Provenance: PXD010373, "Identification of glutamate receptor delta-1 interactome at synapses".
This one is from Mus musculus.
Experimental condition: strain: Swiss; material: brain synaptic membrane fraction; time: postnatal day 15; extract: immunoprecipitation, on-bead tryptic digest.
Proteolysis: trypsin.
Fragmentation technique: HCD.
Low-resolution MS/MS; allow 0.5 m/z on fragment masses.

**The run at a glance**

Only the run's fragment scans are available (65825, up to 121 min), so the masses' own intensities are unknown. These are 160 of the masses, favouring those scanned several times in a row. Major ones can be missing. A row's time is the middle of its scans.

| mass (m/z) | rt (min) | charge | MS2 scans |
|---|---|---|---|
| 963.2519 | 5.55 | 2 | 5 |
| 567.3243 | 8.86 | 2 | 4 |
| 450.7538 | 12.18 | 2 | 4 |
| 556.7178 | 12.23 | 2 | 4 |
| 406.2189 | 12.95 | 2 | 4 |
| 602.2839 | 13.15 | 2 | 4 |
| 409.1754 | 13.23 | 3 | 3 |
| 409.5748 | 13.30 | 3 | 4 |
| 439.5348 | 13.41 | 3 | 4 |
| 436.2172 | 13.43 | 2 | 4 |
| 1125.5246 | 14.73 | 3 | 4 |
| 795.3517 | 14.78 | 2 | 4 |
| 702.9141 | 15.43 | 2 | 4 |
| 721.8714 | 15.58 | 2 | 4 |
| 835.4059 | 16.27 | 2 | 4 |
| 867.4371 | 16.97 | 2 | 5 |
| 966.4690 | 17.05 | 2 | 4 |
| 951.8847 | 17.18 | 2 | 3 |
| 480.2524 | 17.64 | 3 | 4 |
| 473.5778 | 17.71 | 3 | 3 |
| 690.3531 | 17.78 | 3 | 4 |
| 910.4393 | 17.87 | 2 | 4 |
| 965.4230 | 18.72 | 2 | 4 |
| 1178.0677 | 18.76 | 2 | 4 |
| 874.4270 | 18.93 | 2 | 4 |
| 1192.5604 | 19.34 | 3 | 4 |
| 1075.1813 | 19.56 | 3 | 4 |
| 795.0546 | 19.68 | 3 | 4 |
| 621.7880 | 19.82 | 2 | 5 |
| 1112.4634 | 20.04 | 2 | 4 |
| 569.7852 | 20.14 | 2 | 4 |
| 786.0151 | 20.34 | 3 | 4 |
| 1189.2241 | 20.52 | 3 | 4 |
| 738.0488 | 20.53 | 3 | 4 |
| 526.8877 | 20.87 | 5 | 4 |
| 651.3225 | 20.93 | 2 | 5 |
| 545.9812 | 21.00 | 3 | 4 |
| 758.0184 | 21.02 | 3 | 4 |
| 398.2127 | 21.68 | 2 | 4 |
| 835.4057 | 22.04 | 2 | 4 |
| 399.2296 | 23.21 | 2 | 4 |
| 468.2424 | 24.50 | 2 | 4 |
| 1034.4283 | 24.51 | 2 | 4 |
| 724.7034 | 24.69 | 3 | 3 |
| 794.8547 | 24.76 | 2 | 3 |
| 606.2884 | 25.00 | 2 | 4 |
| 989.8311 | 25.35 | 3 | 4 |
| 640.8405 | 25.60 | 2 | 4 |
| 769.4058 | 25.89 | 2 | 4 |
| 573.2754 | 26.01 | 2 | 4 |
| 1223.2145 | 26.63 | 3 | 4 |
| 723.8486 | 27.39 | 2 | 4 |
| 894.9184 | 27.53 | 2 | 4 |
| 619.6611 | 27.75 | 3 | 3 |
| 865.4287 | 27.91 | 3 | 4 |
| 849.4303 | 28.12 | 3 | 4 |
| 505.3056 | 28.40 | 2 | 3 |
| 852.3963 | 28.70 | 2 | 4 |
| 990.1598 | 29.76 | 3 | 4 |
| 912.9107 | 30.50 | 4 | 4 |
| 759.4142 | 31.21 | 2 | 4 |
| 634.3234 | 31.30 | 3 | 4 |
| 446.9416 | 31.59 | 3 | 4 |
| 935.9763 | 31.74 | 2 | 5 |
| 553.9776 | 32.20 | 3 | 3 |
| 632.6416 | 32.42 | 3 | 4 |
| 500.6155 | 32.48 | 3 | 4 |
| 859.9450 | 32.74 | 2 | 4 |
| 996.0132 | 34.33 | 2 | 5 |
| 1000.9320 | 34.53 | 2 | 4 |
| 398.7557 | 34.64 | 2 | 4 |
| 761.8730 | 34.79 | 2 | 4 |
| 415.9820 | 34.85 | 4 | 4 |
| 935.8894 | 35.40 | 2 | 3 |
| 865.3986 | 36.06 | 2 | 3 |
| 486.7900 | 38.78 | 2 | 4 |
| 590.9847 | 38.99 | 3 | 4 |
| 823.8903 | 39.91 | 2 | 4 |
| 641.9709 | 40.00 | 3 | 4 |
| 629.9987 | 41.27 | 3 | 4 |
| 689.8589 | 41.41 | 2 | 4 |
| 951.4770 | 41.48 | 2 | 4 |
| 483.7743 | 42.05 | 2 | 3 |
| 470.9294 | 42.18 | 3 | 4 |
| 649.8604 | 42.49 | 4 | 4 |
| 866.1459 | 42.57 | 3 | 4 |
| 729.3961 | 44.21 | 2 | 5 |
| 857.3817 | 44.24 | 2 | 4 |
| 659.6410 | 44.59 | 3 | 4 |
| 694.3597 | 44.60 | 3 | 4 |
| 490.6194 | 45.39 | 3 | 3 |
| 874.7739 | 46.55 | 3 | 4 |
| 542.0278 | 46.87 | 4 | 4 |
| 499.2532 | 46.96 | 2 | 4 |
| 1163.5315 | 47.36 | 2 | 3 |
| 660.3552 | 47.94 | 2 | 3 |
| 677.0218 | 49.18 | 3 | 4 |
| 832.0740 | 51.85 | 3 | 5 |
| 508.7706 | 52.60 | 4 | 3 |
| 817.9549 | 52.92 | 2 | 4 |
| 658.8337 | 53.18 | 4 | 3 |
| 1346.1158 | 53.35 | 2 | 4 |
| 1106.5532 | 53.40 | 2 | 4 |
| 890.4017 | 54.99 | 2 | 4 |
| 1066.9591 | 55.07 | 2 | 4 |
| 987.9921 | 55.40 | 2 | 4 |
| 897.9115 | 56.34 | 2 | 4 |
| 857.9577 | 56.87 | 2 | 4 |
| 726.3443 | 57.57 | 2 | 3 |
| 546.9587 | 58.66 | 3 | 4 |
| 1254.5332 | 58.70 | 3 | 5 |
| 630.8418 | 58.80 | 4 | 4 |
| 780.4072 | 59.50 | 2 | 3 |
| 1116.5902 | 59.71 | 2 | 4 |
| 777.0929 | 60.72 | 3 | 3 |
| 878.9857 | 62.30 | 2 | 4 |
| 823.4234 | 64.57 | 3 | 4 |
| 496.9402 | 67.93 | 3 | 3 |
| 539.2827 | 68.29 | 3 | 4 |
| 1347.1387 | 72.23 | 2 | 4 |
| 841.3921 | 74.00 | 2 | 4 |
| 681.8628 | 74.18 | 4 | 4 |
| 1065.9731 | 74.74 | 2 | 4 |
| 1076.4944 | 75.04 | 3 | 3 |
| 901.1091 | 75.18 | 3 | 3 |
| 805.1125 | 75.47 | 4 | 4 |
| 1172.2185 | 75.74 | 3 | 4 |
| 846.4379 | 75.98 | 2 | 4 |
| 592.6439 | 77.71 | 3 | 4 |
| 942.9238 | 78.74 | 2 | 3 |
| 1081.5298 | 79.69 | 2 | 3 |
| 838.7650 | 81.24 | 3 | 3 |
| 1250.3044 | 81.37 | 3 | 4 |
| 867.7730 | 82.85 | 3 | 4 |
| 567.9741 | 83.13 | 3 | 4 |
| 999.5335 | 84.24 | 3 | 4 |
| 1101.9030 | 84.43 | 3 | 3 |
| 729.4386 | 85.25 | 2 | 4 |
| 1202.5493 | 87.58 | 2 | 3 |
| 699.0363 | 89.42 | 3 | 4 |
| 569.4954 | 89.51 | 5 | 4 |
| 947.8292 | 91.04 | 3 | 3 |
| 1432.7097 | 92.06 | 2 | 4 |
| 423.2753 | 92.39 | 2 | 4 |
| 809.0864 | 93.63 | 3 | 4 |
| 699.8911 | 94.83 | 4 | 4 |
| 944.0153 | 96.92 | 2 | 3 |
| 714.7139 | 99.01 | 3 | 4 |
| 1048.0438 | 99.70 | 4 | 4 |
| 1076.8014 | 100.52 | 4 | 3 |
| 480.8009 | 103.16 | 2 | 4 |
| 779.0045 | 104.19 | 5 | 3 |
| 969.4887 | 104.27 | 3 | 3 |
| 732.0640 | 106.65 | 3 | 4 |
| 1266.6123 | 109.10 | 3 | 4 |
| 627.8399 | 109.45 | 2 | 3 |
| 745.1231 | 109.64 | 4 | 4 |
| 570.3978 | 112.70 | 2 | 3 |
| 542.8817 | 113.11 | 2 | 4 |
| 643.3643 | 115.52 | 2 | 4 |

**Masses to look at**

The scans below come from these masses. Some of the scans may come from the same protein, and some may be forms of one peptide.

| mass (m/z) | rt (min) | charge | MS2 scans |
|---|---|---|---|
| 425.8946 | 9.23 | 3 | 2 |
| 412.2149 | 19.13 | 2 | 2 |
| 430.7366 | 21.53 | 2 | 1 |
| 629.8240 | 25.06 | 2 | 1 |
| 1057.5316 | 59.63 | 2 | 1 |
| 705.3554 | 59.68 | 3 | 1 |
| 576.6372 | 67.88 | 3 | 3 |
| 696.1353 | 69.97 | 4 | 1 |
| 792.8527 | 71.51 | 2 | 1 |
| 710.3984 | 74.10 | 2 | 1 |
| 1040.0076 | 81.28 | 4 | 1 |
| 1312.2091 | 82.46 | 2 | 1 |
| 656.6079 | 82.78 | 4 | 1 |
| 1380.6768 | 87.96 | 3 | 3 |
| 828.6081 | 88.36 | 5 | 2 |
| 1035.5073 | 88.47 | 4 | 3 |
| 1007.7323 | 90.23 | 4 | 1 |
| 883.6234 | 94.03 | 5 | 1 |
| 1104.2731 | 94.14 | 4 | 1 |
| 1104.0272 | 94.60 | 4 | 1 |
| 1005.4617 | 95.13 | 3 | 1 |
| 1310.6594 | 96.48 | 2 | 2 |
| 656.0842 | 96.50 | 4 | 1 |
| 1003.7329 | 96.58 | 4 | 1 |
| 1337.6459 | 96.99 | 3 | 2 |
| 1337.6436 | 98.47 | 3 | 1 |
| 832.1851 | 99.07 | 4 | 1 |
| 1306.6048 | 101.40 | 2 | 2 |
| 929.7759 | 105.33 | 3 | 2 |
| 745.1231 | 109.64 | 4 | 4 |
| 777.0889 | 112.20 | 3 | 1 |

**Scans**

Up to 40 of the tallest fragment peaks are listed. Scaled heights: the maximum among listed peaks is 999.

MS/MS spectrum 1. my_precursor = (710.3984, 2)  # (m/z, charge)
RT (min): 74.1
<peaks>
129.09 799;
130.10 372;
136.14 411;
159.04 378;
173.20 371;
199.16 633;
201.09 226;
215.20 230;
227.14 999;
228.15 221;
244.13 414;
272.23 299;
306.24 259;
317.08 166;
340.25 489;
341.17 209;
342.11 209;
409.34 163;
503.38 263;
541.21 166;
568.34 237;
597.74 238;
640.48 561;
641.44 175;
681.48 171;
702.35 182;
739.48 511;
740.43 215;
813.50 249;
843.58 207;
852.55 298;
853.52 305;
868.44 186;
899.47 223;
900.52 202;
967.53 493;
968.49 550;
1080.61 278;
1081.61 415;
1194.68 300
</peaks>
Proposed peptide: PEILDLVHSALGR - firm
Protein: Glutamate receptor ionotropic, delta-1 (Grid1, Q61627)
Fragment ions: 199.16 is a2+, 215.20 is y2-NH3+, 227.14 is b2+, 340.25 is b3+, 503.38 is y5+, 568.34 is b5+, 597.74 is y11++, 640.48 is y6+, 641.44 is y6+ isotope, 681.48 is b6+, 739.48 is y7+, 740.43 is y7+ isotope, 852.55 is y8+, 899.47 is b8-H2O+, 967.53 is y9+, 1080.61 is y10+

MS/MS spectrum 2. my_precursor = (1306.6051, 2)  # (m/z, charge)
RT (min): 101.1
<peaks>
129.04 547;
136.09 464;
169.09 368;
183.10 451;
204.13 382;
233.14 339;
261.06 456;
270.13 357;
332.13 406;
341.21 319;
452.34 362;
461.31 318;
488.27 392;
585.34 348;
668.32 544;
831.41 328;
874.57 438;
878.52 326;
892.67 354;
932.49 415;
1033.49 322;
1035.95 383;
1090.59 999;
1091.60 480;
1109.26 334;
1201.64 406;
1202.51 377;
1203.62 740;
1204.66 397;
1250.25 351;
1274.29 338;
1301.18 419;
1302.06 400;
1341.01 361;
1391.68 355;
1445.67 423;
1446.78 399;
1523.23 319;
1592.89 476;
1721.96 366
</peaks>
Proposed peptide: EDSSNPYVQFEILGTTYSETFGK - firm
Protein: Glutamate receptor ionotropic, delta-1 (Grid1, Q61627)
Fragment ions: 129.04 is y1-H2O+, 136.09 is imm(Y), 204.13 is y2+, 332.13 is b3+, 452.34 is y4+, 668.32 is y6+, 831.41 is y7+, 932.49 is y8+, 1033.49 is y9+, 1090.59 is y10+, 1091.60 is y10+ isotope, 1203.62 is y11+, 1204.66 is y11+ isotope, 1391.68 is b12-H2O+, 1445.67 is y13+, 1446.78 is y13+ isotope, 1592.89 is y14+

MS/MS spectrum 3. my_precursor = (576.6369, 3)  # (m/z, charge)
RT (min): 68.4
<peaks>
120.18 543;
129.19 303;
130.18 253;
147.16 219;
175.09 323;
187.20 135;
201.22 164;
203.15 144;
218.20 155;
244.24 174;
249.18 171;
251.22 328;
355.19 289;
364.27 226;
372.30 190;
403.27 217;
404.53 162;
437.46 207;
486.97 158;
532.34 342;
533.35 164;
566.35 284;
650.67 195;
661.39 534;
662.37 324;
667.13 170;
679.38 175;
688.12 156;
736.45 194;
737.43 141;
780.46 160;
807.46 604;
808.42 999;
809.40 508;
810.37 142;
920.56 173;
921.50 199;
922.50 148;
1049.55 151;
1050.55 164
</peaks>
Proposed peptide: DSIIHIGAIFEENAAK - firm
Protein: Glutamate receptor ionotropic, delta-1 (Grid1, Q61627)
Fragment ions: 120.18 is imm(F), 129.19 is y1-H2O+, 147.16 is y1+, 175.09 is a2+, 201.22 is y2-NH3+, 203.15 is b2+, 218.20 is y2+, 403.27 is y4+, 404.53 is b8++, 532.34 is y5+, 533.35 is y5+ isotope, 566.35 is b5+, 650.67 is y12++, 661.39 is y6+, 679.38 is b6+, 736.45 is b7+, 808.42 is y7+, 809.40 is y7+ isotope, 920.56 is b9+, 921.50 is y8+, 922.50 is y8+ isotope, 1049.55 is y10+

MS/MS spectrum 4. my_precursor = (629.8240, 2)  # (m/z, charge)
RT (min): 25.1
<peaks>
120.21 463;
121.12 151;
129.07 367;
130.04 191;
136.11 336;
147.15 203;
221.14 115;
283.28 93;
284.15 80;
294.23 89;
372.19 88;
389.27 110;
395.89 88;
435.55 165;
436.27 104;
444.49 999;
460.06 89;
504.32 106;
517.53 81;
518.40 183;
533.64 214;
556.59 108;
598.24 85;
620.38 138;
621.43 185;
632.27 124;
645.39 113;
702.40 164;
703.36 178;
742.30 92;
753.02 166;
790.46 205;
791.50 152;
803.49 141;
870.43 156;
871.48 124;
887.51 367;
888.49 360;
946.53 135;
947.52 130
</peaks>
Proposed peptide: [Gln->pyro-Glu]-QIFPSAKDNQK - firm
Protein: Glutamate receptor ionotropic, delta-1 (Grid1, Q61627)
Fragment ions: 120.21 is imm(F), 129.07 is y1-H2O+, 147.15 is y1+, 372.19 is b3+, 389.27 is y3+, 395.89 is y7++, 444.49 is y8++, 504.32 is y4+, 632.27 is y5+, 703.36 is y6+, 790.46 is y7+, 870.43 is b8+, 887.51 is y8+

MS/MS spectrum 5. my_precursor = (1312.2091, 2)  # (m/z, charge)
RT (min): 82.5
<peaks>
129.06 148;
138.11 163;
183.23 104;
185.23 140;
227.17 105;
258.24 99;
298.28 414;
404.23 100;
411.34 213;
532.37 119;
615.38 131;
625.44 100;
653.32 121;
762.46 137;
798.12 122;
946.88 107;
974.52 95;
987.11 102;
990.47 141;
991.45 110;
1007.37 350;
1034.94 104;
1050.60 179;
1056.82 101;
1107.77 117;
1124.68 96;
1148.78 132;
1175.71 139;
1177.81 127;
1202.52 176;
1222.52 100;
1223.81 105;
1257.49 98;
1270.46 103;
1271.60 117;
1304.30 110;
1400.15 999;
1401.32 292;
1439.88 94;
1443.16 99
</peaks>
Proposed peptide: AILLLSPQGAHSFINEAVETNLASK - good
Protein: Glutamate receptor ionotropic, delta-1 (Grid1, Q61627)
Fragment ions: 129.06 is y1-H2O+, 185.23 is b2+, 298.28 is b3+, 411.34 is b4+, 532.37 is y5+, 615.38 is y6-H2O+, 762.46 is y7+, 1007.37 is y19++, 1050.60 is y20++, 1175.71 is y11+

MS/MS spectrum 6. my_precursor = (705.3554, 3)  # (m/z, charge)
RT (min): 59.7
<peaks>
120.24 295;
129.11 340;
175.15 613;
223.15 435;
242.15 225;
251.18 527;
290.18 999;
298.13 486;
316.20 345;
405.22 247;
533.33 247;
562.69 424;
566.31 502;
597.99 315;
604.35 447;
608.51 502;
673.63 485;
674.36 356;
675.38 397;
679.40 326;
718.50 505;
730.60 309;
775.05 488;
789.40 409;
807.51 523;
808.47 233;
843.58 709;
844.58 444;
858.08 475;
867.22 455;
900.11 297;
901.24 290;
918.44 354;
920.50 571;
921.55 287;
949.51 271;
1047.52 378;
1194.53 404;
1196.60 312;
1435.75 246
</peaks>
Against scan 3, this peptide measures about 386.16 Da heavier. Recurring here: that scan's b5+, b6+ and b9+. Moved by the same mass: scan 3's y1+ to 533.33 (y4+ here), y2+ to 604.35 (y5+ here), y4+ to 789.40 (y7+ here), y5+ to 918.44 (y8+ here), y6+ to 1047.52 (y9+ here).
Proposed peptide: DSIIHIGAIFEENAAKDDR - firm
Protein: Glutamate receptor ionotropic, delta-1 (Grid1, Q61627)
Fragment ions: 120.24 is imm(F), 175.15 is y1+, 290.18 is y2+, 298.13 is b3-H2O+, 316.20 is b3+, 405.22 is y3+, 533.33 is y4+, 562.69 is y15+++, 566.31 is b5+, 597.99 is y10++, 604.35 is y5+, 675.38 is y6+, 679.40 is b6+, 718.50 is y13++, 775.05 is y14++, 789.40 is y7+, 807.51 is b8+, 808.47 is b8+ isotope, 843.58 is y15++, 900.11 is y16++, 918.44 is y8+, 920.50 is b9+, 921.55 is b9+ isotope, 1047.52 is y9+, 1194.53 is y10+, 1196.60 is b11+, 1435.75 is y13+

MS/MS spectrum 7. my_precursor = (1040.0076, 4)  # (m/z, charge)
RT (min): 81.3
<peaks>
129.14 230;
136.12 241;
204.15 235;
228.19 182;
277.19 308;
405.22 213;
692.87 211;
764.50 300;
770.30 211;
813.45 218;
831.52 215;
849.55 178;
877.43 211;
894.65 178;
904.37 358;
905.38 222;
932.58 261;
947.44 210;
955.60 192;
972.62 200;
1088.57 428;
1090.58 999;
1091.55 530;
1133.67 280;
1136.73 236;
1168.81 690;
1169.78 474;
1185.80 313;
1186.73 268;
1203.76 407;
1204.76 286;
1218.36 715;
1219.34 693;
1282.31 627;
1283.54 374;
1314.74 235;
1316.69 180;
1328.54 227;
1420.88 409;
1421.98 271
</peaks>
Proposed peptide: KGHITGLTGVM[Oxidation]EFREDSSNPYVQFEILGTTYSETFGK with an M+2 precursor - good
Protein: Glutamate receptor ionotropic, delta-1 (Grid1, Q61627)
Fragment ions: 129.14 is y1-H2O+, 136.12 is imm(Y), 204.15 is y2+, 405.22 is b8++, 692.87 is b19+++, 813.45 is y7-H2O+, 831.52 is y7+, 894.65 is b16++, 904.37 is b24+++, 932.58 is y8+, 947.44 is b25+++ or b10-NH3+, 972.62 is b18-H2O++ or y25+++, 1090.58 is y10+, 1091.55 is y10+ isotope, 1168.81 is b21++, 1203.76 is y11+, 1204.76 is y11+ isotope, 1218.36 is b22++, 1282.31 is b23++, 1316.69 is y12+

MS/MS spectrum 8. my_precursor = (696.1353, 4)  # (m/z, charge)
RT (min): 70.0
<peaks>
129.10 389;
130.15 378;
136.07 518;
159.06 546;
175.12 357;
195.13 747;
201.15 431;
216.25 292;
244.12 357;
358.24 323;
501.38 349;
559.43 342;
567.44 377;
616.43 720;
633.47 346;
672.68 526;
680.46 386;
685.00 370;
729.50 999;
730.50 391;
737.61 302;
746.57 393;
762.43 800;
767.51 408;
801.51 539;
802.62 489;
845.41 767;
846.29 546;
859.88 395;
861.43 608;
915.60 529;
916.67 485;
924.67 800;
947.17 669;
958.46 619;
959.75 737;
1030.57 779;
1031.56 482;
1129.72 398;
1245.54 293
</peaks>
Proposed peptide: RAILLLSPQGAHSFINEAVETNLASK with an M+2 precursor - good
Protein: Glutamate receptor ionotropic, delta-1 (Grid1, Q61627)
Fragment ions: 129.10 is a1+ or y1-H2O+, 216.25 is y2-H2O+, 567.44 is b5+, 633.47 is y6+, 680.46 is b6+, 746.57 is b14++, 762.43 is y7+, 767.51 is b7+, 859.88 is b16++, 861.43 is y8+, 924.67 is b17++, 958.46 is y18++

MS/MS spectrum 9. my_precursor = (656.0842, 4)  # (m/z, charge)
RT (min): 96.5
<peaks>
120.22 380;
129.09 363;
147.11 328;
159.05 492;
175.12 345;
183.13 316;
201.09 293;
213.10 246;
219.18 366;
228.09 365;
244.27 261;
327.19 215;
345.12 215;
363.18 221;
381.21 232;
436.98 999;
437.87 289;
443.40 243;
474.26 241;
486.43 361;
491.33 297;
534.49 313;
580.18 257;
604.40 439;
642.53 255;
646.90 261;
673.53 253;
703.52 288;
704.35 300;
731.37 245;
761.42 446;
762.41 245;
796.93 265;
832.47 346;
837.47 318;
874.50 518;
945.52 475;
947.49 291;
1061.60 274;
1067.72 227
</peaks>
Proposed peptide: DDRVFQLAVSDLSLNDDILQSEK with an M+1 precursor - firm
Protein: Glutamate receptor ionotropic, delta-1 (Grid1, Q61627)
Fragment ions: 120.22 is imm(F), 129.09 is y1-H2O+, 147.11 is y1+, 213.10 is b2-H2O+, 363.18 is y3+, 381.21 is b6++, 474.26 is y4-NH3+ or y8++, 486.43 is b4+, 491.33 is y4+, 604.40 is y5+, 761.42 is b6+, 762.41 is b6+ isotope, 832.47 is y7+, 837.47 is b15++, 874.50 is b7+, 945.52 is b8+, 947.49 is y8+, 1061.60 is y9+

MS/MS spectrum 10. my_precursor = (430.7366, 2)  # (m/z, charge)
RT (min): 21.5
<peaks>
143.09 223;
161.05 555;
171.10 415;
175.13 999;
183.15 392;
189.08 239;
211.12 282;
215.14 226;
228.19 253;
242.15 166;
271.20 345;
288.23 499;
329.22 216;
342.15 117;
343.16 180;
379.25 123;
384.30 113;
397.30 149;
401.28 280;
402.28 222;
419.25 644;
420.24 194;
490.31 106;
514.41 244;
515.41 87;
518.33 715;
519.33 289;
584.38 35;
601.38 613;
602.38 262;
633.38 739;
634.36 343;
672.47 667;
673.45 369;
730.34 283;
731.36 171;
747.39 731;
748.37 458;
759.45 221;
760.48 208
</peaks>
Proposed peptide: LNDVMLR - firm
Protein: Glutamate receptor ionotropic, delta-1 (Grid1, Q61627)
Fragment ions: 175.13 is y1+, 211.12 is b2-NH3+, 228.19 is b2+, 288.23 is y2+, 343.16 is b3+, 401.28 is y3-H2O+, 419.25 is y3+, 420.24 is y3+ isotope, 518.33 is y4+, 519.33 is y4+ isotope, 633.38 is y5+, 634.36 is y5+ isotope, 730.34 is y6-NH3+, 731.36 is y6-NH3+ isotope, 747.39 is y6+, 748.37 is y6+ isotope

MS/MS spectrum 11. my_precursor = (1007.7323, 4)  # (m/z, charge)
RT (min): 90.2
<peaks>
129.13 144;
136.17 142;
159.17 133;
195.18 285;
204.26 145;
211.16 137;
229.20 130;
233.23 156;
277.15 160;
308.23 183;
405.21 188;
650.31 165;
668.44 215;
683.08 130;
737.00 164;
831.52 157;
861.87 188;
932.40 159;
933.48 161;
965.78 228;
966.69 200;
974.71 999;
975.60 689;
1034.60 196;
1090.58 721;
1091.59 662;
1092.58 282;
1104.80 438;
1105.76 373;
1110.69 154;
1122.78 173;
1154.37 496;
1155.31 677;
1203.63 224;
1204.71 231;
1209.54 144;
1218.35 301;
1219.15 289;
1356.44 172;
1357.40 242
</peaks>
Proposed peptide: GHITGLTGVM[Oxidation]EFREDSSNPYVQFEILGTTYSETFGK with an M+1 precursor - fair; else GHITGLTGVM[Oxidation]EFREDSSN[Deamidated]PYVQFEILGTTYSETFGK - speculative
The extra dalton could be deamidation or an isotope peak.
Protein: Glutamate receptor ionotropic, delta-1 (Grid1, Q61627)
Fragment ions, assuming the first: 129.13 is y1-H2O+, 136.17 is imm(Y), 195.18 is b2+, 204.26 is y2+, 308.23 is b3+, 650.31 is b18+++ or y6-H2O+, 668.44 is y6+, 737.00 is b20+++, 831.52 is y7+, 932.40 is y8+, 974.71 is b18++, 1090.58 is y10+, 1104.80 is b20++, 1154.37 is b21++, 1203.63 is y11+, 1218.35 is b22++, 1356.44 is b24++

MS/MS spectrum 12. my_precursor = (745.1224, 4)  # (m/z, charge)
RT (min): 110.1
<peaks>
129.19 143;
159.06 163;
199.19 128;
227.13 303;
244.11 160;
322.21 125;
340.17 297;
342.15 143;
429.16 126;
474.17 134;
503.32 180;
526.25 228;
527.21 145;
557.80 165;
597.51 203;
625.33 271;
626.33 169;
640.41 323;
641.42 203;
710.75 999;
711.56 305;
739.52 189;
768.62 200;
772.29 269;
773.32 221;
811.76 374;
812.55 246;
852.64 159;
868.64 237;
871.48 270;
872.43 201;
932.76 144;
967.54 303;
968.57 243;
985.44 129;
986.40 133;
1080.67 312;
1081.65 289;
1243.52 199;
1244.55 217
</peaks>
Relative to scan 1, the neutral mass is about 1557.68 Da heavier. Recurring here: that scan's y5+, y6+, y7+, y8+, y9+, y10+ and y11++.
Proposed peptide: DSHWVFVNEEISDPEILDLVHSALGR - firm
Protein: Glutamate receptor ionotropic, delta-1 (Grid1, Q61627)
Fragment ions: 159.06 is imm(W), 322.21 is b3-H2O+, 340.17 is b3+, 474.17 is y13+++, 503.32 is y5+, 526.25 is b4+, 557.80 is b9++, 597.51 is y11++, 625.33 is b5+, 640.41 is y6+, 710.75 is y13++, 739.52 is y7+, 772.29 is b6+, 811.76 is y15++, 852.64 is y8+, 871.48 is b7+, 932.76 is y17++, 967.54 is y9+, 985.44 is b8+, 1080.67 is y10+, 1243.52 is b10+

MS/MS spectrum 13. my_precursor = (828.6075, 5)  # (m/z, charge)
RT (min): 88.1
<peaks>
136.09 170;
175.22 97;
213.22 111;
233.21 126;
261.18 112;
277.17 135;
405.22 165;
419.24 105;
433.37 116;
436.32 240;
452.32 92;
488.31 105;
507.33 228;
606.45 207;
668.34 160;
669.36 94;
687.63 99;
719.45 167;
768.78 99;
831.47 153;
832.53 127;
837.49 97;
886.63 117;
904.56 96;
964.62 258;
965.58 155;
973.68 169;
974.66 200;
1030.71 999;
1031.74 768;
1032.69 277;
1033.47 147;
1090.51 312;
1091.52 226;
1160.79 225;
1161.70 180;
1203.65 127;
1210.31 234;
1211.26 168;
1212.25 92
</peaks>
Compared with scan 2, this peptide measures about 1526.81 Da heavier. Recurring here: scan 2's y4+, y6+, y7+, y10+ and y11+.
Proposed peptide: KGHITGLTGVMEFREDSSNPYVQFEILGTTYSETFGK - good
Protein: Glutamate receptor ionotropic, delta-1 (Grid1, Q61627)
Fragment ions: 136.09 is imm(Y), 419.24 is b4-NH3+, 433.37 is b9++, 436.32 is b4+, 452.32 is y4+, 668.34 is y6+, 687.63 is b19+++, 831.47 is y7+, 837.49 is a9+, 886.63 is b16++, 964.62 is b10+, 965.58 is b10+ isotope, 973.68 is b18++, 1030.71 is b19++, 1090.51 is y10+, 1091.52 is y10+ isotope, 1160.79 is b21++, 1203.65 is y11+, 1210.31 is b22++

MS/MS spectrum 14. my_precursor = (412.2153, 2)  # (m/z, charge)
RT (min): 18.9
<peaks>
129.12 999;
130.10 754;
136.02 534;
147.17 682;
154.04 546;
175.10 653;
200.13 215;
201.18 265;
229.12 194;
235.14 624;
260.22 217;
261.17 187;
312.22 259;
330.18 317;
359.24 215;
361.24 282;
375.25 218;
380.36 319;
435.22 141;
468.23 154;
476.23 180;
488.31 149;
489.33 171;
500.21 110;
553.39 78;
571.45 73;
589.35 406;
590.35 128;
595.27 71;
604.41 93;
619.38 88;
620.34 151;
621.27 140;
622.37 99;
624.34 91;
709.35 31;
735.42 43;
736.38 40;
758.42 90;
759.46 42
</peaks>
Proposed peptide: SM[Oxidation]LDTIK - firm
Protein: Glutamate receptor ionotropic, delta-1 (Grid1, Q61627)
Fragment ions: 129.12 is y1-H2O+, 147.17 is y1+, 235.14 is b2+, 260.22 is y2+, 330.18 is b3-H2O+, 361.24 is y3+, 435.22 is a4+, 476.23 is y4+, 571.45 is y5-H2O+, 589.35 is y5+, 590.35 is y5+ isotope

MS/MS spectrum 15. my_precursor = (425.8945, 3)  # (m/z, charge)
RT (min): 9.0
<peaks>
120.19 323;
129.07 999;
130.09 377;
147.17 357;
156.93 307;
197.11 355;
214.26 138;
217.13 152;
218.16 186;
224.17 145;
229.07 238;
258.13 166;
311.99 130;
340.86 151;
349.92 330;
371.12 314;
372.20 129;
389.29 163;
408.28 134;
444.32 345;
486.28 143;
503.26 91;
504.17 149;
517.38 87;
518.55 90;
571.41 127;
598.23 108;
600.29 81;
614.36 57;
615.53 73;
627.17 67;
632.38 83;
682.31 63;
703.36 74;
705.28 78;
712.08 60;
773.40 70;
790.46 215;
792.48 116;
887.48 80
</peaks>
Against scan 4, this peptide measures about 17.03 Da heavier. The peaks in common include that scan's y1+, y4+, y5+, y6+ and y7+.
Proposed peptide: QIFPSAKDNQK - firm
Protein: Glutamate receptor ionotropic, delta-1 (Grid1, Q61627)
Fragment ions: 120.19 is imm(F), 129.07 is y1-H2O+, 147.17 is y1+, 214.26 is a2+, 224.17 is b2-H2O+, 389.29 is y3+ or b3+, 444.32 is y8++ or b8++, 486.28 is b4+, 504.17 is y4+, 614.36 is y5-H2O+, 632.38 is y5+, 703.36 is y6+, 773.40 is y7-NH3+, 790.46 is y7+, 887.48 is y8+ or b8+

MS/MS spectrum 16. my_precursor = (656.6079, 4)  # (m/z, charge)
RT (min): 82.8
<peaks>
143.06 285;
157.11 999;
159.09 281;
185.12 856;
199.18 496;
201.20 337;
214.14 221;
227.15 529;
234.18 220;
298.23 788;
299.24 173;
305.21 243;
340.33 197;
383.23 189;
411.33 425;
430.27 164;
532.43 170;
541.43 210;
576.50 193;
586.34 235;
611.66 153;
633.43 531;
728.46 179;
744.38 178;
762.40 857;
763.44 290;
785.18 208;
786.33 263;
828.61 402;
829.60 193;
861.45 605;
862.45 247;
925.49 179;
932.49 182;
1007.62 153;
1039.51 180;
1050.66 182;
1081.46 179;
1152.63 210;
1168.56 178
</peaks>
The same neutral mass as scan 5, at another charge and at about the same time. The peaks in common include scan 5's b2+, b3+, b4+, y5+, y7+ and y20++.
Proposed peptide: AILLLSPQGAHSFINEAVETNLASK - firm
Protein: Glutamate receptor ionotropic, delta-1 (Grid1, Q61627)
Fragment ions: 157.11 is a2+, 185.12 is b2+, 234.18 is y2+, 298.23 is b3+, 305.21 is y3+, 411.33 is b4+, 532.43 is y5+, 633.43 is y6+, 744.38 is y7-H2O+, 762.40 is y7+, 763.44 is y7+ isotope, 861.45 is y8+, 862.45 is y8+ isotope, 932.49 is y9+, 1050.66 is y20++

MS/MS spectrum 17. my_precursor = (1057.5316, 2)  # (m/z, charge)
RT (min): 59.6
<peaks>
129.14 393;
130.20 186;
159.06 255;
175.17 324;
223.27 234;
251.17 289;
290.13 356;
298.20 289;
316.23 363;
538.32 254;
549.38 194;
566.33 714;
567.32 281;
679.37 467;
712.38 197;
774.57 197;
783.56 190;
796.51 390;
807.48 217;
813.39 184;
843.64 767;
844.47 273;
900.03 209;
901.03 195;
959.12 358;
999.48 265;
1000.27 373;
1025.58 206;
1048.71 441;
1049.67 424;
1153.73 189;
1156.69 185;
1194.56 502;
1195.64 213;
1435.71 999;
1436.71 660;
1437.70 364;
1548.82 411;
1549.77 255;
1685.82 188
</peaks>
The same neutral mass as scan 6, at another charge and at about the same time. Shared peaks include scan 6's b6+, b8+, y1+, y2+, y10+, y13+, y15++ and y16++.
Proposed peptide: DSIIHIGAIFEENAAKDDR - firm
Protein: Glutamate receptor ionotropic, delta-1 (Grid1, Q61627)
Fragment ions: 175.17 is y1+, 290.13 is y2+, 298.20 is b3-H2O+, 316.23 is b3+, 538.32 is a5+, 566.33 is b5+, 567.32 is b5+ isotope, 679.37 is b6+, 807.48 is b8+, 843.64 is y15++, 900.03 is y16++, 1000.27 is y18++, 1048.71 is parent-H2O++, 1194.56 is y10+, 1195.64 is y10+ isotope, 1435.71 is y13+, 1436.71 is y13+ isotope, 1548.82 is y14+, 1549.77 is y14+ isotope, 1685.82 is y15+

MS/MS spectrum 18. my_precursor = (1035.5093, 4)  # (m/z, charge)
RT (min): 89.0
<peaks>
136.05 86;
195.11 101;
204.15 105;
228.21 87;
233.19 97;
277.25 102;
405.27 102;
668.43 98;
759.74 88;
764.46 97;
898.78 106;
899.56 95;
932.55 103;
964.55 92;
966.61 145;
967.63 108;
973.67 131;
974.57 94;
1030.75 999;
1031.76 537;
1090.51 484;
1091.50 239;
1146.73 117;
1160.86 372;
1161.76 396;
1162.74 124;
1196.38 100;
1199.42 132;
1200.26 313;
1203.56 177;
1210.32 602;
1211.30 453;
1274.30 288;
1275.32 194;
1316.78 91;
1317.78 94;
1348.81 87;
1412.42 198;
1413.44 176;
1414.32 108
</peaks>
Same neutral mass as scan 13, in a different charge state. Shared peaks include that scan's b10+, b18++, b19++, b21++, b22++, y6+, y10+ and y11+.
Proposed peptide: KGHITGLTGVMEFREDSSNPYVQFEILGTTYSETFGK - good
Protein: Glutamate receptor ionotropic, delta-1 (Grid1, Q61627)
Fragment ions: 136.05 is imm(Y), 204.15 is y2+, 668.43 is y6+, 764.46 is b14++, 898.78 is b24+++, 932.55 is y8+, 964.55 is b10+, 973.67 is b18++, 1030.75 is b19++, 1090.51 is y10+, 1091.50 is y10+ isotope, 1160.86 is b21++, 1203.56 is y11+, 1210.32 is b22++, 1274.30 is b23++, 1316.78 is y12+, 1317.78 is y12+ isotope, 1412.42 is b25++

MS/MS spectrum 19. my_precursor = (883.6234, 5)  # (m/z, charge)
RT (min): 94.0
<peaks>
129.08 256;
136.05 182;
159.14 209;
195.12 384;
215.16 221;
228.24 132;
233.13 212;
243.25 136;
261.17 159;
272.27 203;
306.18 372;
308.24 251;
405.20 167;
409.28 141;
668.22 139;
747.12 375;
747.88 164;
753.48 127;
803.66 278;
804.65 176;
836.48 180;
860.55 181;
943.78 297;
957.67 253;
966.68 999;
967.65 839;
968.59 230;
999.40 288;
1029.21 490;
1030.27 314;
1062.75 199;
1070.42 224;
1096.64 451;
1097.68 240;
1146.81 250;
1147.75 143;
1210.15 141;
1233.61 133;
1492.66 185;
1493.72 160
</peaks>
Proposed peptide: GHITGLTGVMEFREDSSNPYVQFEILGTTYSETFGKDMR with an M+1 precursor - good
Protein: Glutamate receptor ionotropic, delta-1 (Grid1, Q61627)
Fragment ions: 136.05 is imm(Y), 195.12 is b2+, 306.18 is y2+, 308.24 is b3+, 409.28 is b4+, 747.12 is y13++, 753.48 is y6+, 803.66 is y14++, 836.48 is b9+, 966.68 is b18++, 1070.42 is y9+, 1096.64 is b20++ or b11+, 1210.15 is b22++, 1233.61 is y10+, 1492.66 is y13+, 1493.72 is y13+ isotope

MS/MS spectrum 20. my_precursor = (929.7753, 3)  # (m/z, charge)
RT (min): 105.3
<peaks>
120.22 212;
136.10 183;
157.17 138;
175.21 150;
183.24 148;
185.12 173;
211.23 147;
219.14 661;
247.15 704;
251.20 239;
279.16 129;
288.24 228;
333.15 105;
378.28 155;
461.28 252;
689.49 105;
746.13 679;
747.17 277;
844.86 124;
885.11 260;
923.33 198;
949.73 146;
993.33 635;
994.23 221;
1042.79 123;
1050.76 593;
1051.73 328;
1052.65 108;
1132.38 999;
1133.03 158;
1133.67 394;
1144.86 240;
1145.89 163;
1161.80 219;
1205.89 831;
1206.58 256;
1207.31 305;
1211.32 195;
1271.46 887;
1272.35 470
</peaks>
Proposed peptide: FVMFYDSEYDIRGLQSFLDQASR - firm
Protein: Glutamate receptor ionotropic, delta-1 (Grid1, Q61627)
Fragment ions: 120.22 is imm(F), 136.10 is imm(Y), 157.17 is y1-H2O+, 175.21 is y1+, 219.14 is a2+, 247.15 is b2+, 333.15 is y3+, 378.28 is b3+, 461.28 is y4+, 689.49 is y6+ or y12++, 746.13 is y13++, 885.11 is y15++, 923.33 is y8+, 949.73 is y16++, 993.33 is y17++, 1050.76 is y18++, 1132.38 is y19++, 1205.89 is y20++, 1271.46 is y21++

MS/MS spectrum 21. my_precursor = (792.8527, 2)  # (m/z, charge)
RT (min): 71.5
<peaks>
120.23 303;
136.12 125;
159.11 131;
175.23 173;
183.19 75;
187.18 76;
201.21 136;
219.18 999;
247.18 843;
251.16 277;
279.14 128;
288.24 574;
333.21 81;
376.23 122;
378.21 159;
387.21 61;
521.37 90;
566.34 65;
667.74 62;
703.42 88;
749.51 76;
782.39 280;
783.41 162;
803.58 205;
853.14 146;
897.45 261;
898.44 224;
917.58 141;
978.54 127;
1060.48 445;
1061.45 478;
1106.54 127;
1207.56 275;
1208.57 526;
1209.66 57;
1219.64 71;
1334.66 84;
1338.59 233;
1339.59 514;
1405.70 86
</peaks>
Relative to scan 20, this peptide measures about 1202.61 Da lighter. Shared peaks include scan 20's b2+, b3+ and y1+.
Proposed peptide: FVMFYDSEYDIR - firm
Protein: Glutamate receptor ionotropic, delta-1 (Grid1, Q61627)
Fragment ions: 136.12 is imm(Y), 175.23 is y1+, 219.18 is a2+, 247.18 is b2+, 288.24 is y2+, 378.21 is b3+, 566.34 is y4+, 782.39 is y6+, 783.41 is y6+ isotope, 897.45 is y7+, 1060.48 is y8+, 1207.56 is y9+, 1338.59 is y10+

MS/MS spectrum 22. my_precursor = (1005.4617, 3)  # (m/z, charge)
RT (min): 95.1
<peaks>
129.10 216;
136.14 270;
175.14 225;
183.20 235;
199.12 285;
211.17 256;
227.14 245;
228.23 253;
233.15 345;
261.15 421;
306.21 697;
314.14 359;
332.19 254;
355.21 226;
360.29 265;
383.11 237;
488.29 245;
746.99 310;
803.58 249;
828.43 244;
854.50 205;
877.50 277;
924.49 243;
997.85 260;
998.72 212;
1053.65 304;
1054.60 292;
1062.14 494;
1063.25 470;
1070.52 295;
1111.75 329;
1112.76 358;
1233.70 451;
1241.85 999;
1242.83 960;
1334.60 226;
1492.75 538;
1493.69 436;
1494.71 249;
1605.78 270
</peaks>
Against scan 2, this peptide measures about 402.17 Da heavier. Recurring here: that scan's b3+. Moved by the same mass: that scan's y4+ to 854.50 (y7+ here), y6+ to 1070.52 (y9+ here), y8+ to 1334.60 (y11+ here), y10+ to 1492.75 (y13+ here), y11+ to 1605.78 (y14+ here).
Proposed peptide: EDSSNPYVQFEILGTTYSETFGKDMR - firm
Protein: Glutamate receptor ionotropic, delta-1 (Grid1, Q61627)
Fragment ions: 136.14 is imm(Y), 175.14 is y1+, 211.17 is y3++, 227.14 is b2-H2O+, 306.21 is y2+, 314.14 is b3-H2O+, 332.19 is b3+, 746.99 is y13++, 803.58 is y14++, 828.43 is y21+++, 854.50 is y7+, 924.49 is y16++ or y24+++, 997.85 is y17++, 1062.14 is y18++, 1070.52 is y9+, 1111.75 is y19++, 1233.70 is y10+ or b22++, 1241.85 is y21++, 1334.60 is y11+, 1492.75 is y13+, 1493.69 is y13+ isotope, 1605.78 is y14+

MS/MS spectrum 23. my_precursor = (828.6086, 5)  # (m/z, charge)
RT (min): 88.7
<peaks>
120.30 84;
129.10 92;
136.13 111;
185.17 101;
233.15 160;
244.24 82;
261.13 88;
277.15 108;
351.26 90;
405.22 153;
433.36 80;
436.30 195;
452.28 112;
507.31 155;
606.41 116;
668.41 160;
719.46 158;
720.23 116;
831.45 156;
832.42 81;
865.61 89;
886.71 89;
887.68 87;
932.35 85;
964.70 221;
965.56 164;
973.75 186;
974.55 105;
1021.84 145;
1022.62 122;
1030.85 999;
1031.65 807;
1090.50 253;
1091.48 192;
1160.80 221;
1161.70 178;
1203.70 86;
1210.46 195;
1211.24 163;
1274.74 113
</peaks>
Same neutral mass as scan 18, at another charge and at about the same time. Shared peaks include that scan's b18++, b19++, b21++, b22++, y6+, y8+, y10+ and y11+.
Proposed peptide: KGHITGLTGVMEFREDSSNPYVQFEILGTTYSETFGK - good
Protein: Glutamate receptor ionotropic, delta-1 (Grid1, Q61627)
Fragment ions: 129.10 is y1-H2O+, 136.13 is imm(Y), 351.26 is y3+, 433.36 is b9++, 436.30 is b4+, 452.28 is y4+, 668.41 is y6+, 831.45 is y7+, 832.42 is y7+ isotope, 865.61 is b9+, 886.71 is b16++, 932.35 is y8+, 964.70 is b18-H2O++ or b10+, 973.75 is b18++, 1030.85 is b19++, 1090.50 is y10+, 1091.48 is y10+ isotope, 1160.80 is b21++, 1203.70 is y11+, 1210.46 is b22++

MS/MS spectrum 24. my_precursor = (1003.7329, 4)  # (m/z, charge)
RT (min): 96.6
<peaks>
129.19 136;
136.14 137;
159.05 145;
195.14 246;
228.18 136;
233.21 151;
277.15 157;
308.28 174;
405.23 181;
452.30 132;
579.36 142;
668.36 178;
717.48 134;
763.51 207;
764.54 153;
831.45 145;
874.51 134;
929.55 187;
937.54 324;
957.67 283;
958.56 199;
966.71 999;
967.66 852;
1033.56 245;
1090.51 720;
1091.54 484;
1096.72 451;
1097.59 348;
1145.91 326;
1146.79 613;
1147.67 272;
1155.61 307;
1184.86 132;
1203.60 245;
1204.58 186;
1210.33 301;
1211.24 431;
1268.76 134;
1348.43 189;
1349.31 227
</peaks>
Proposed peptide: GHITGLTGVMEFREDSSNPYVQFEILGTTYSETFGK with an M+1 precursor - fair; else GHITGLTGVMEFREDSSN[Deamidated]PYVQFEILGTTYSETFGK - speculative
Protein: Glutamate receptor ionotropic, delta-1 (Grid1, Q61627)
Fragment ions, assuming the first: 129.19 is y1-H2O+, 136.14 is imm(Y), 195.14 is b2+, 308.28 is b3+, 452.30 is y4+, 579.36 is b6+, 668.36 is y6+, 831.45 is y7+, 957.67 is b18-H2O++, 966.71 is b18++, 1033.56 is y9+, 1090.51 is y10+, 1091.54 is y10+ isotope, 1096.72 is b20++, 1145.91 is b21++, 1184.86 is y21++, 1203.60 is y11+, 1204.58 is y11+ isotope, 1210.33 is b22++, 1348.43 is b24++

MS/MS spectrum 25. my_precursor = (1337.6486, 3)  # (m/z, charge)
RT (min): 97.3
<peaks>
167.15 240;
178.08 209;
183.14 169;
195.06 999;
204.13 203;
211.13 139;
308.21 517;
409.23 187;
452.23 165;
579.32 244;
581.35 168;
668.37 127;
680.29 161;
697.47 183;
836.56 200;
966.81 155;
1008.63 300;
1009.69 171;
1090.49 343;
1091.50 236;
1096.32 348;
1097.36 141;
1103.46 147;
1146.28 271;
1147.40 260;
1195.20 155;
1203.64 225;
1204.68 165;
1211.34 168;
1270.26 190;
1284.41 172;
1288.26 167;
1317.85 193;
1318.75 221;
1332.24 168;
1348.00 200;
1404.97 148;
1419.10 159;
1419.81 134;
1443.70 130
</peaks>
Relative to scan 13, the neutral mass is about 128.08 Da lighter. The peaks in common include scan 13's y4+, y6+, y10+ and y11+. Moved by the same mass, divided by the ion's charge: scan 13's b4+ to 308.21 (b3+ here), b10+ to 836.56 (b9+ here), b21++ to 1096.32 (b20++ here), b22++ to 1146.28 (b21++ here).
Proposed peptide: GHITGLTGVMEFREDSSNPYVQFEILGTTYSETFGK - good
Protein: Glutamate receptor ionotropic, delta-1 (Grid1, Q61627)
Fragment ions: 167.15 is a2+, 178.08 is b2-NH3+, 195.06 is b2+, 204.13 is y2+, 308.21 is b3+, 409.23 is b4+, 452.23 is y4+, 579.32 is b6+, 581.35 is y5+, 668.37 is y6+, 680.29 is b7+, 836.56 is b9+, 1090.49 is y10+, 1091.50 is y10+ isotope, 1096.32 is b20++, 1146.28 is b21++, 1203.64 is y11+, 1204.68 is y11+ isotope, 1270.26 is b34+++, 1318.75 is y35+++, 1348.00 is b24++, 1404.97 is b25++

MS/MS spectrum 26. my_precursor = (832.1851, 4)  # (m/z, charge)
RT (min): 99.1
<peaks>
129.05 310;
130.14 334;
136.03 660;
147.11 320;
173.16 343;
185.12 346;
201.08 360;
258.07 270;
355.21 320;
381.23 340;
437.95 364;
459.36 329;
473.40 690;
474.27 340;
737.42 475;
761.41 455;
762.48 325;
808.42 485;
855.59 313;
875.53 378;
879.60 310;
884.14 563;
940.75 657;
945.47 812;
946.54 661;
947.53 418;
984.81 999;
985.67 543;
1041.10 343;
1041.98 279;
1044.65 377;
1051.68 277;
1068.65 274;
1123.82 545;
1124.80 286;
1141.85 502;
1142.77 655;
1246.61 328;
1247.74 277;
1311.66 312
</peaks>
Proposed peptide: DDRVFQLAVSDLSLNDDILQSEKITYSIK - good
Protein: Glutamate receptor ionotropic, delta-1 (Grid1, Q61627)
Fragment ions: 129.05 is y1-H2O+, 136.03 is imm(Y), 147.11 is y1+, 381.23 is b6++, 437.95 is b7++, 473.40 is b8++, 761.41 is b6+, 884.14 is y15++, 940.75 is y16++, 945.47 is b8+, 1044.65 is b9+, 1051.68 is y9-NH3+, 1068.65 is y9+, 1141.85 is y20++, 1246.61 is b11+, 1247.74 is b11+ isotope

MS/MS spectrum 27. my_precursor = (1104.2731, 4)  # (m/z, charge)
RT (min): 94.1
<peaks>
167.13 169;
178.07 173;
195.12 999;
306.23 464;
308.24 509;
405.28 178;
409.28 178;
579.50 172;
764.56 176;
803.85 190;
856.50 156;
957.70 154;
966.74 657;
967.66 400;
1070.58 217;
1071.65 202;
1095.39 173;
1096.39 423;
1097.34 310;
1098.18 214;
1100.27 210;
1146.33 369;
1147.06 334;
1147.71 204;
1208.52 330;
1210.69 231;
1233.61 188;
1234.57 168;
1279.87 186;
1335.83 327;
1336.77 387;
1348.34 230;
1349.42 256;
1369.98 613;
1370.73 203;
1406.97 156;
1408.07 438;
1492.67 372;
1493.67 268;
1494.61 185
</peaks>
Proposed peptide: GHITGLTGVMEFREDSSN[Deamidated]PYVQFEILGTTYSETFGKDMR - speculative
Protein: Glutamate receptor ionotropic, delta-1 (Grid1, Q61627), if the peptide is right
Fragment ions: 167.13 is a2+, 195.12 is b2+, 306.23 is y2+, 308.24 is b3+, 409.28 is b4+, 579.50 is b6+, 856.50 is b23+++, 1070.58 is y9+, 1146.33 is b21++, 1210.69 is b22++, 1233.61 is y10+, 1234.57 is y10+ isotope, 1369.98 is y36+++, 1492.67 is y13+, 1493.67 is y13+ isotope

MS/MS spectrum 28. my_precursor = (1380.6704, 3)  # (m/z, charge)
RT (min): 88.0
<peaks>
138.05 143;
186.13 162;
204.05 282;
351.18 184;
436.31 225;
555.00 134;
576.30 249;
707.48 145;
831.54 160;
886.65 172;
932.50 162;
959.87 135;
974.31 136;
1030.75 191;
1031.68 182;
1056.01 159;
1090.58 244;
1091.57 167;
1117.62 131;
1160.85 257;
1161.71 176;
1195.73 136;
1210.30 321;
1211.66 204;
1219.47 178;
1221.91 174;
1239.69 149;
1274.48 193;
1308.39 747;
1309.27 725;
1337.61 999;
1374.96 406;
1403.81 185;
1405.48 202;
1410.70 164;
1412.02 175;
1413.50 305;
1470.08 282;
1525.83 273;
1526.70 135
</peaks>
Proposed peptide: KGHITGLTGVMEFREDSSN[Deamidated]PYVQFEILGTTYSETFGK - speculative; else KGHITGLTGVMEFREDSSNPYVQ[Deamidated]FEILGTTYSETFGK - speculative; else KGHITGLTGVMEFREDSSNPYVQFEILGTTYSETFGK with an M+1 precursor - speculative
Protein: Glutamate receptor ionotropic, delta-1 (Grid1, Q61627), if the peptide is right
Fragment ions, assuming the first: 186.13 is b2+, 204.05 is y2+, 351.18 is y3+, 436.31 is b4+, 576.30 is b6-H2O+, 707.48 is b7+, 831.54 is y7+, 886.65 is b16++, 932.50 is y8+, 1090.58 is y10+, 1091.57 is y10+ isotope, 1160.85 is b21++, 1210.30 is b22++, 1274.48 is b23++, 1374.96 is parent-H2O+++, 1403.81 is b25-H2O++, 1525.83 is b27++

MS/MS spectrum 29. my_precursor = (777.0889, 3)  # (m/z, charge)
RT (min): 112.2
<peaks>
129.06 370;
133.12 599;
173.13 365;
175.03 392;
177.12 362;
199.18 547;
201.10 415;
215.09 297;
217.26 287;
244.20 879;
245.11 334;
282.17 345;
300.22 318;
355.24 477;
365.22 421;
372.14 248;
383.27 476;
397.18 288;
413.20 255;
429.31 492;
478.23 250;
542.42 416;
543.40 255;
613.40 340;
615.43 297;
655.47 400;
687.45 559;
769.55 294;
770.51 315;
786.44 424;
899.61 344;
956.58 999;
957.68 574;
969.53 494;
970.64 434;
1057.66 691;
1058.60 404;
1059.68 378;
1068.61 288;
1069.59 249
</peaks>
Proposed peptide: VVTVLEEPFVM[Oxidation]VAENILGQPK with an M+1 precursor - firm
Protein: Glutamate receptor ionotropic, delta-1 (Grid1, Q61627)
Fragment ions: 199.18 is b2+, 215.09 is y4++, 244.20 is y2+, 300.22 is b3+, 372.14 is y3+, 429.31 is y4+, 542.42 is y5+, 655.47 is y6+, 769.55 is y7+, 770.51 is b7+, 969.53 is y9+, 1068.61 is y10+

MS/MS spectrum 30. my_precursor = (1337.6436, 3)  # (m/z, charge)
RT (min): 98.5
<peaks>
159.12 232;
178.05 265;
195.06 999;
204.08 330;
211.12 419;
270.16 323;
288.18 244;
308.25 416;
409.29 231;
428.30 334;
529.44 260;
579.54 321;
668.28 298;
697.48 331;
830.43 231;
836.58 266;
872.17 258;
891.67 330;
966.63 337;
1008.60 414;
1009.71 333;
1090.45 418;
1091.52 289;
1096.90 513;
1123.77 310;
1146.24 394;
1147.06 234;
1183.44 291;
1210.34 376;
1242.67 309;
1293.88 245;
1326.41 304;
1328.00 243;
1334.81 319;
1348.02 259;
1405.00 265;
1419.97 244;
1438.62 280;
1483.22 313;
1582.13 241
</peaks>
Same precursor as scan 25. The peaks in common include that scan's b4+, b9+, b21++, b24++, b25++, y2+, y6+ and y10+.
Proposed peptide: GHITGLTGVMEFREDSSNPYVQFEILGTTYSETFGK - good
Protein: Glutamate receptor ionotropic, delta-1 (Grid1, Q61627)
Fragment ions: 178.05 is b2-NH3+, 195.06 is b2+, 204.08 is y2+, 308.25 is b3+, 409.29 is b4+, 668.28 is y6+, 836.58 is b9+, 966.63 is b18++, 1090.45 is y10+, 1091.52 is y10+ isotope, 1096.90 is b20++, 1146.24 is b21++, 1210.34 is b22++, 1348.02 is b24++, 1405.00 is b25++, 1582.13 is b29-H2O++ or b29-NH3++

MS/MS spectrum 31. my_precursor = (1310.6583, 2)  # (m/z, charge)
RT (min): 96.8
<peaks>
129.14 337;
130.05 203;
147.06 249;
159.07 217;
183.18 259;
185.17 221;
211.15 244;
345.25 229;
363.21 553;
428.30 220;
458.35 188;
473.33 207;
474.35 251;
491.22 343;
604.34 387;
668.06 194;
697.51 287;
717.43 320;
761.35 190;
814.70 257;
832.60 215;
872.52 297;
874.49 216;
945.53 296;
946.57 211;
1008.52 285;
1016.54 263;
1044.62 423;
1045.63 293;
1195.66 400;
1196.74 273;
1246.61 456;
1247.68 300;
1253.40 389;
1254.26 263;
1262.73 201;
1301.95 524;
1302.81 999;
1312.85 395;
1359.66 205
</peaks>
Relative to scan 26, this peptide measures about 705.41 Da lighter. The peaks in common include scan 26's b6+, b8+, b9+, b11+ and y1+. Moved by the same mass: that scan's y9+ to 363.21 (y3+ here).
Proposed peptide: DDRVFQLAVSDLSLNDDILQSEK - firm
Protein: Glutamate receptor ionotropic, delta-1 (Grid1, Q61627)
Fragment ions: 129.14 is y1-H2O+, 147.06 is y1+, 345.25 is y3-H2O+, 363.21 is y3+, 458.35 is a4+, 473.33 is y4-H2O+, 491.22 is y4+, 604.34 is y5+, 717.43 is y6+, 761.35 is b6+, 832.60 is y7+, 874.49 is b7+, 945.53 is b8+, 946.57 is b8+ isotope, 1016.54 is a9+, 1044.62 is b9+, 1045.63 is b9+ isotope, 1195.66 is y21++, 1246.61 is b11+, 1247.68 is b11+ isotope, 1253.40 is y22++, 1301.95 is parent-H2O++, 1359.66 is b12+

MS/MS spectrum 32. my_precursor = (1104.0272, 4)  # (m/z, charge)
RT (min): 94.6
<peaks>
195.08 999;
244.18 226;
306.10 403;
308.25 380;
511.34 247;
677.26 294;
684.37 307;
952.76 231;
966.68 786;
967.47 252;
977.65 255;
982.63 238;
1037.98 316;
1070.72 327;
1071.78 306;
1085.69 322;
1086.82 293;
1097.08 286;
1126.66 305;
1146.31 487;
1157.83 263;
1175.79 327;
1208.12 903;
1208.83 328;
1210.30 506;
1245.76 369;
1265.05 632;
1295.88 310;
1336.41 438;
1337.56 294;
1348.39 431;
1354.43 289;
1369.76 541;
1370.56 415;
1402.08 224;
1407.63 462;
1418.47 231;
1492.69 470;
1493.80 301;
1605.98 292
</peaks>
Relative to scan 25, this peptide measures about 402.16 Da heavier. Shared peaks include that scan's b2+, b3+, b21++ and b24++. Moved by the same mass: that scan's y6+ to 1070.72 (y9+ here), y10+ to 1492.69 (y13+ here), y11+ to 1605.98 (y14+ here).
Proposed peptide: GHITGLTGVMEFREDSSNPYVQFEILGTTYSETFGKDMR - good
Protein: Glutamate receptor ionotropic, delta-1 (Grid1, Q61627)
Fragment ions: 195.08 is b2+, 306.10 is y2+, 308.25 is b3+, 677.26 is b19+++, 966.68 is b18++, 1070.72 is y9+, 1146.31 is b21++, 1210.30 is b22++, 1348.39 is b24++, 1369.76 is y36+++, 1418.47 is y12-NH3+, 1492.69 is y13+, 1493.80 is y13+ isotope, 1605.98 is y14+

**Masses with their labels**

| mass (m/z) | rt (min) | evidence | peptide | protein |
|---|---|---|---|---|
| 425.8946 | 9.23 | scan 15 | QIFPSAKDNQK | Grid1 |
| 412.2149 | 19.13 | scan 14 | SM[Oxidation]LDTIK | Grid1 |
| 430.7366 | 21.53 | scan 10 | LNDVMLR | Grid1 |
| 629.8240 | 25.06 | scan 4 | [Gln->pyro-Glu]-QIFPSAKDNQK | Grid1 |
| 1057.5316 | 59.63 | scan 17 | DSIIHIGAIFEENAAKDDR | Grid1 |
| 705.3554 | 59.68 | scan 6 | DSIIHIGAIFEENAAKDDR | Grid1 |
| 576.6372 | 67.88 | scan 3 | DSIIHIGAIFEENAAK | Grid1 |
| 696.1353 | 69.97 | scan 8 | RAILLLSPQGAHSFINEAVETNLASK with an M+2 precursor | Grid1 |
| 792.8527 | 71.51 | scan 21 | FVMFYDSEYDIR | Grid1 |
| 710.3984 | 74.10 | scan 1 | PEILDLVHSALGR | Grid1 |
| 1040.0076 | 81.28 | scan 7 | KGHITGLTGVM[Oxidation]EFREDSSNPYVQFEILGTTYSETFGK with an M+2 precursor | Grid1 |
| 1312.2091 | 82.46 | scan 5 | AILLLSPQGAHSFINEAVETNLASK | Grid1 |
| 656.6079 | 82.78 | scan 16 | AILLLSPQGAHSFINEAVETNLASK | Grid1 |
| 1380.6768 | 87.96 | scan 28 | KGHITGLTGVMEFREDSSN[Deamidated]PYVQFEILGTTYSETFGK (only a guess) | Grid1, if the peptide is right |
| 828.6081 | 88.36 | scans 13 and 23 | KGHITGLTGVMEFREDSSNPYVQFEILGTTYSETFGK | Grid1 |
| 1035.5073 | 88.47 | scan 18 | KGHITGLTGVMEFREDSSNPYVQFEILGTTYSETFGK | Grid1 |
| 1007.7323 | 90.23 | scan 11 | GHITGLTGVM[Oxidation]EFREDSSNPYVQFEILGTTYSETFGK with an M+1 precursor (uncertain) | Grid1 |
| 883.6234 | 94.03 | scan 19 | GHITGLTGVMEFREDSSNPYVQFEILGTTYSETFGKDMR with an M+1 precursor | Grid1 |
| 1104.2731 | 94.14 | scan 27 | GHITGLTGVMEFREDSSN[Deamidated]PYVQFEILGTTYSETFGKDMR (only a guess) | Grid1, if the peptide is right |
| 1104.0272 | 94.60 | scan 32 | GHITGLTGVMEFREDSSNPYVQFEILGTTYSETFGKDMR | Grid1 |
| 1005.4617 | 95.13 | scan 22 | EDSSNPYVQFEILGTTYSETFGKDMR | Grid1 |
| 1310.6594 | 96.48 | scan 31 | DDRVFQLAVSDLSLNDDILQSEK | Grid1 |
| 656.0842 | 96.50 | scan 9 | DDRVFQLAVSDLSLNDDILQSEK with an M+1 precursor | Grid1 |
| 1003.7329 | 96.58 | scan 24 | GHITGLTGVMEFREDSSNPYVQFEILGTTYSETFGK with an M+1 precursor (modification uncertain) | Grid1 |
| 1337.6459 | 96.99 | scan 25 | GHITGLTGVMEFREDSSNPYVQFEILGTTYSETFGK | Grid1 |
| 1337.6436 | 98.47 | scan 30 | GHITGLTGVMEFREDSSNPYVQFEILGTTYSETFGK | Grid1 |
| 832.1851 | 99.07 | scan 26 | DDRVFQLAVSDLSLNDDILQSEKITYSIK | Grid1 |
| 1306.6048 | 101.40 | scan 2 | EDSSNPYVQFEILGTTYSETFGK | Grid1 |
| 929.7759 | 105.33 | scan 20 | FVMFYDSEYDIRGLQSFLDQASR | Grid1 |
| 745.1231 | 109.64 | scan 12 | DSHWVFVNEEISDPEILDLVHSALGR | Grid1 |
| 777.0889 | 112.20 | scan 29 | VVTVLEEPFVM[Oxidation]VAENILGQPK with an M+1 precursor | Grid1 |

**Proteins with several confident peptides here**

- Scans 1, 2, 3, 4, 5, 6, 7, 8, 9, 10, 11, 12, 13, 14, 15, 16, 17, 18, 19, 20, 21, 22, 23, 24, 25, 26, 29, 30, 31 and 32: 19 peptides of Glutamate receptor ionotropic, delta-1 (Grid1, Q61627). These scans cover residues 21-65, 149-155, 165-187, 226-277, 283-293, 364-410 and 441-461 of its 1009 residues. Scans 27 and 28 may belong here too.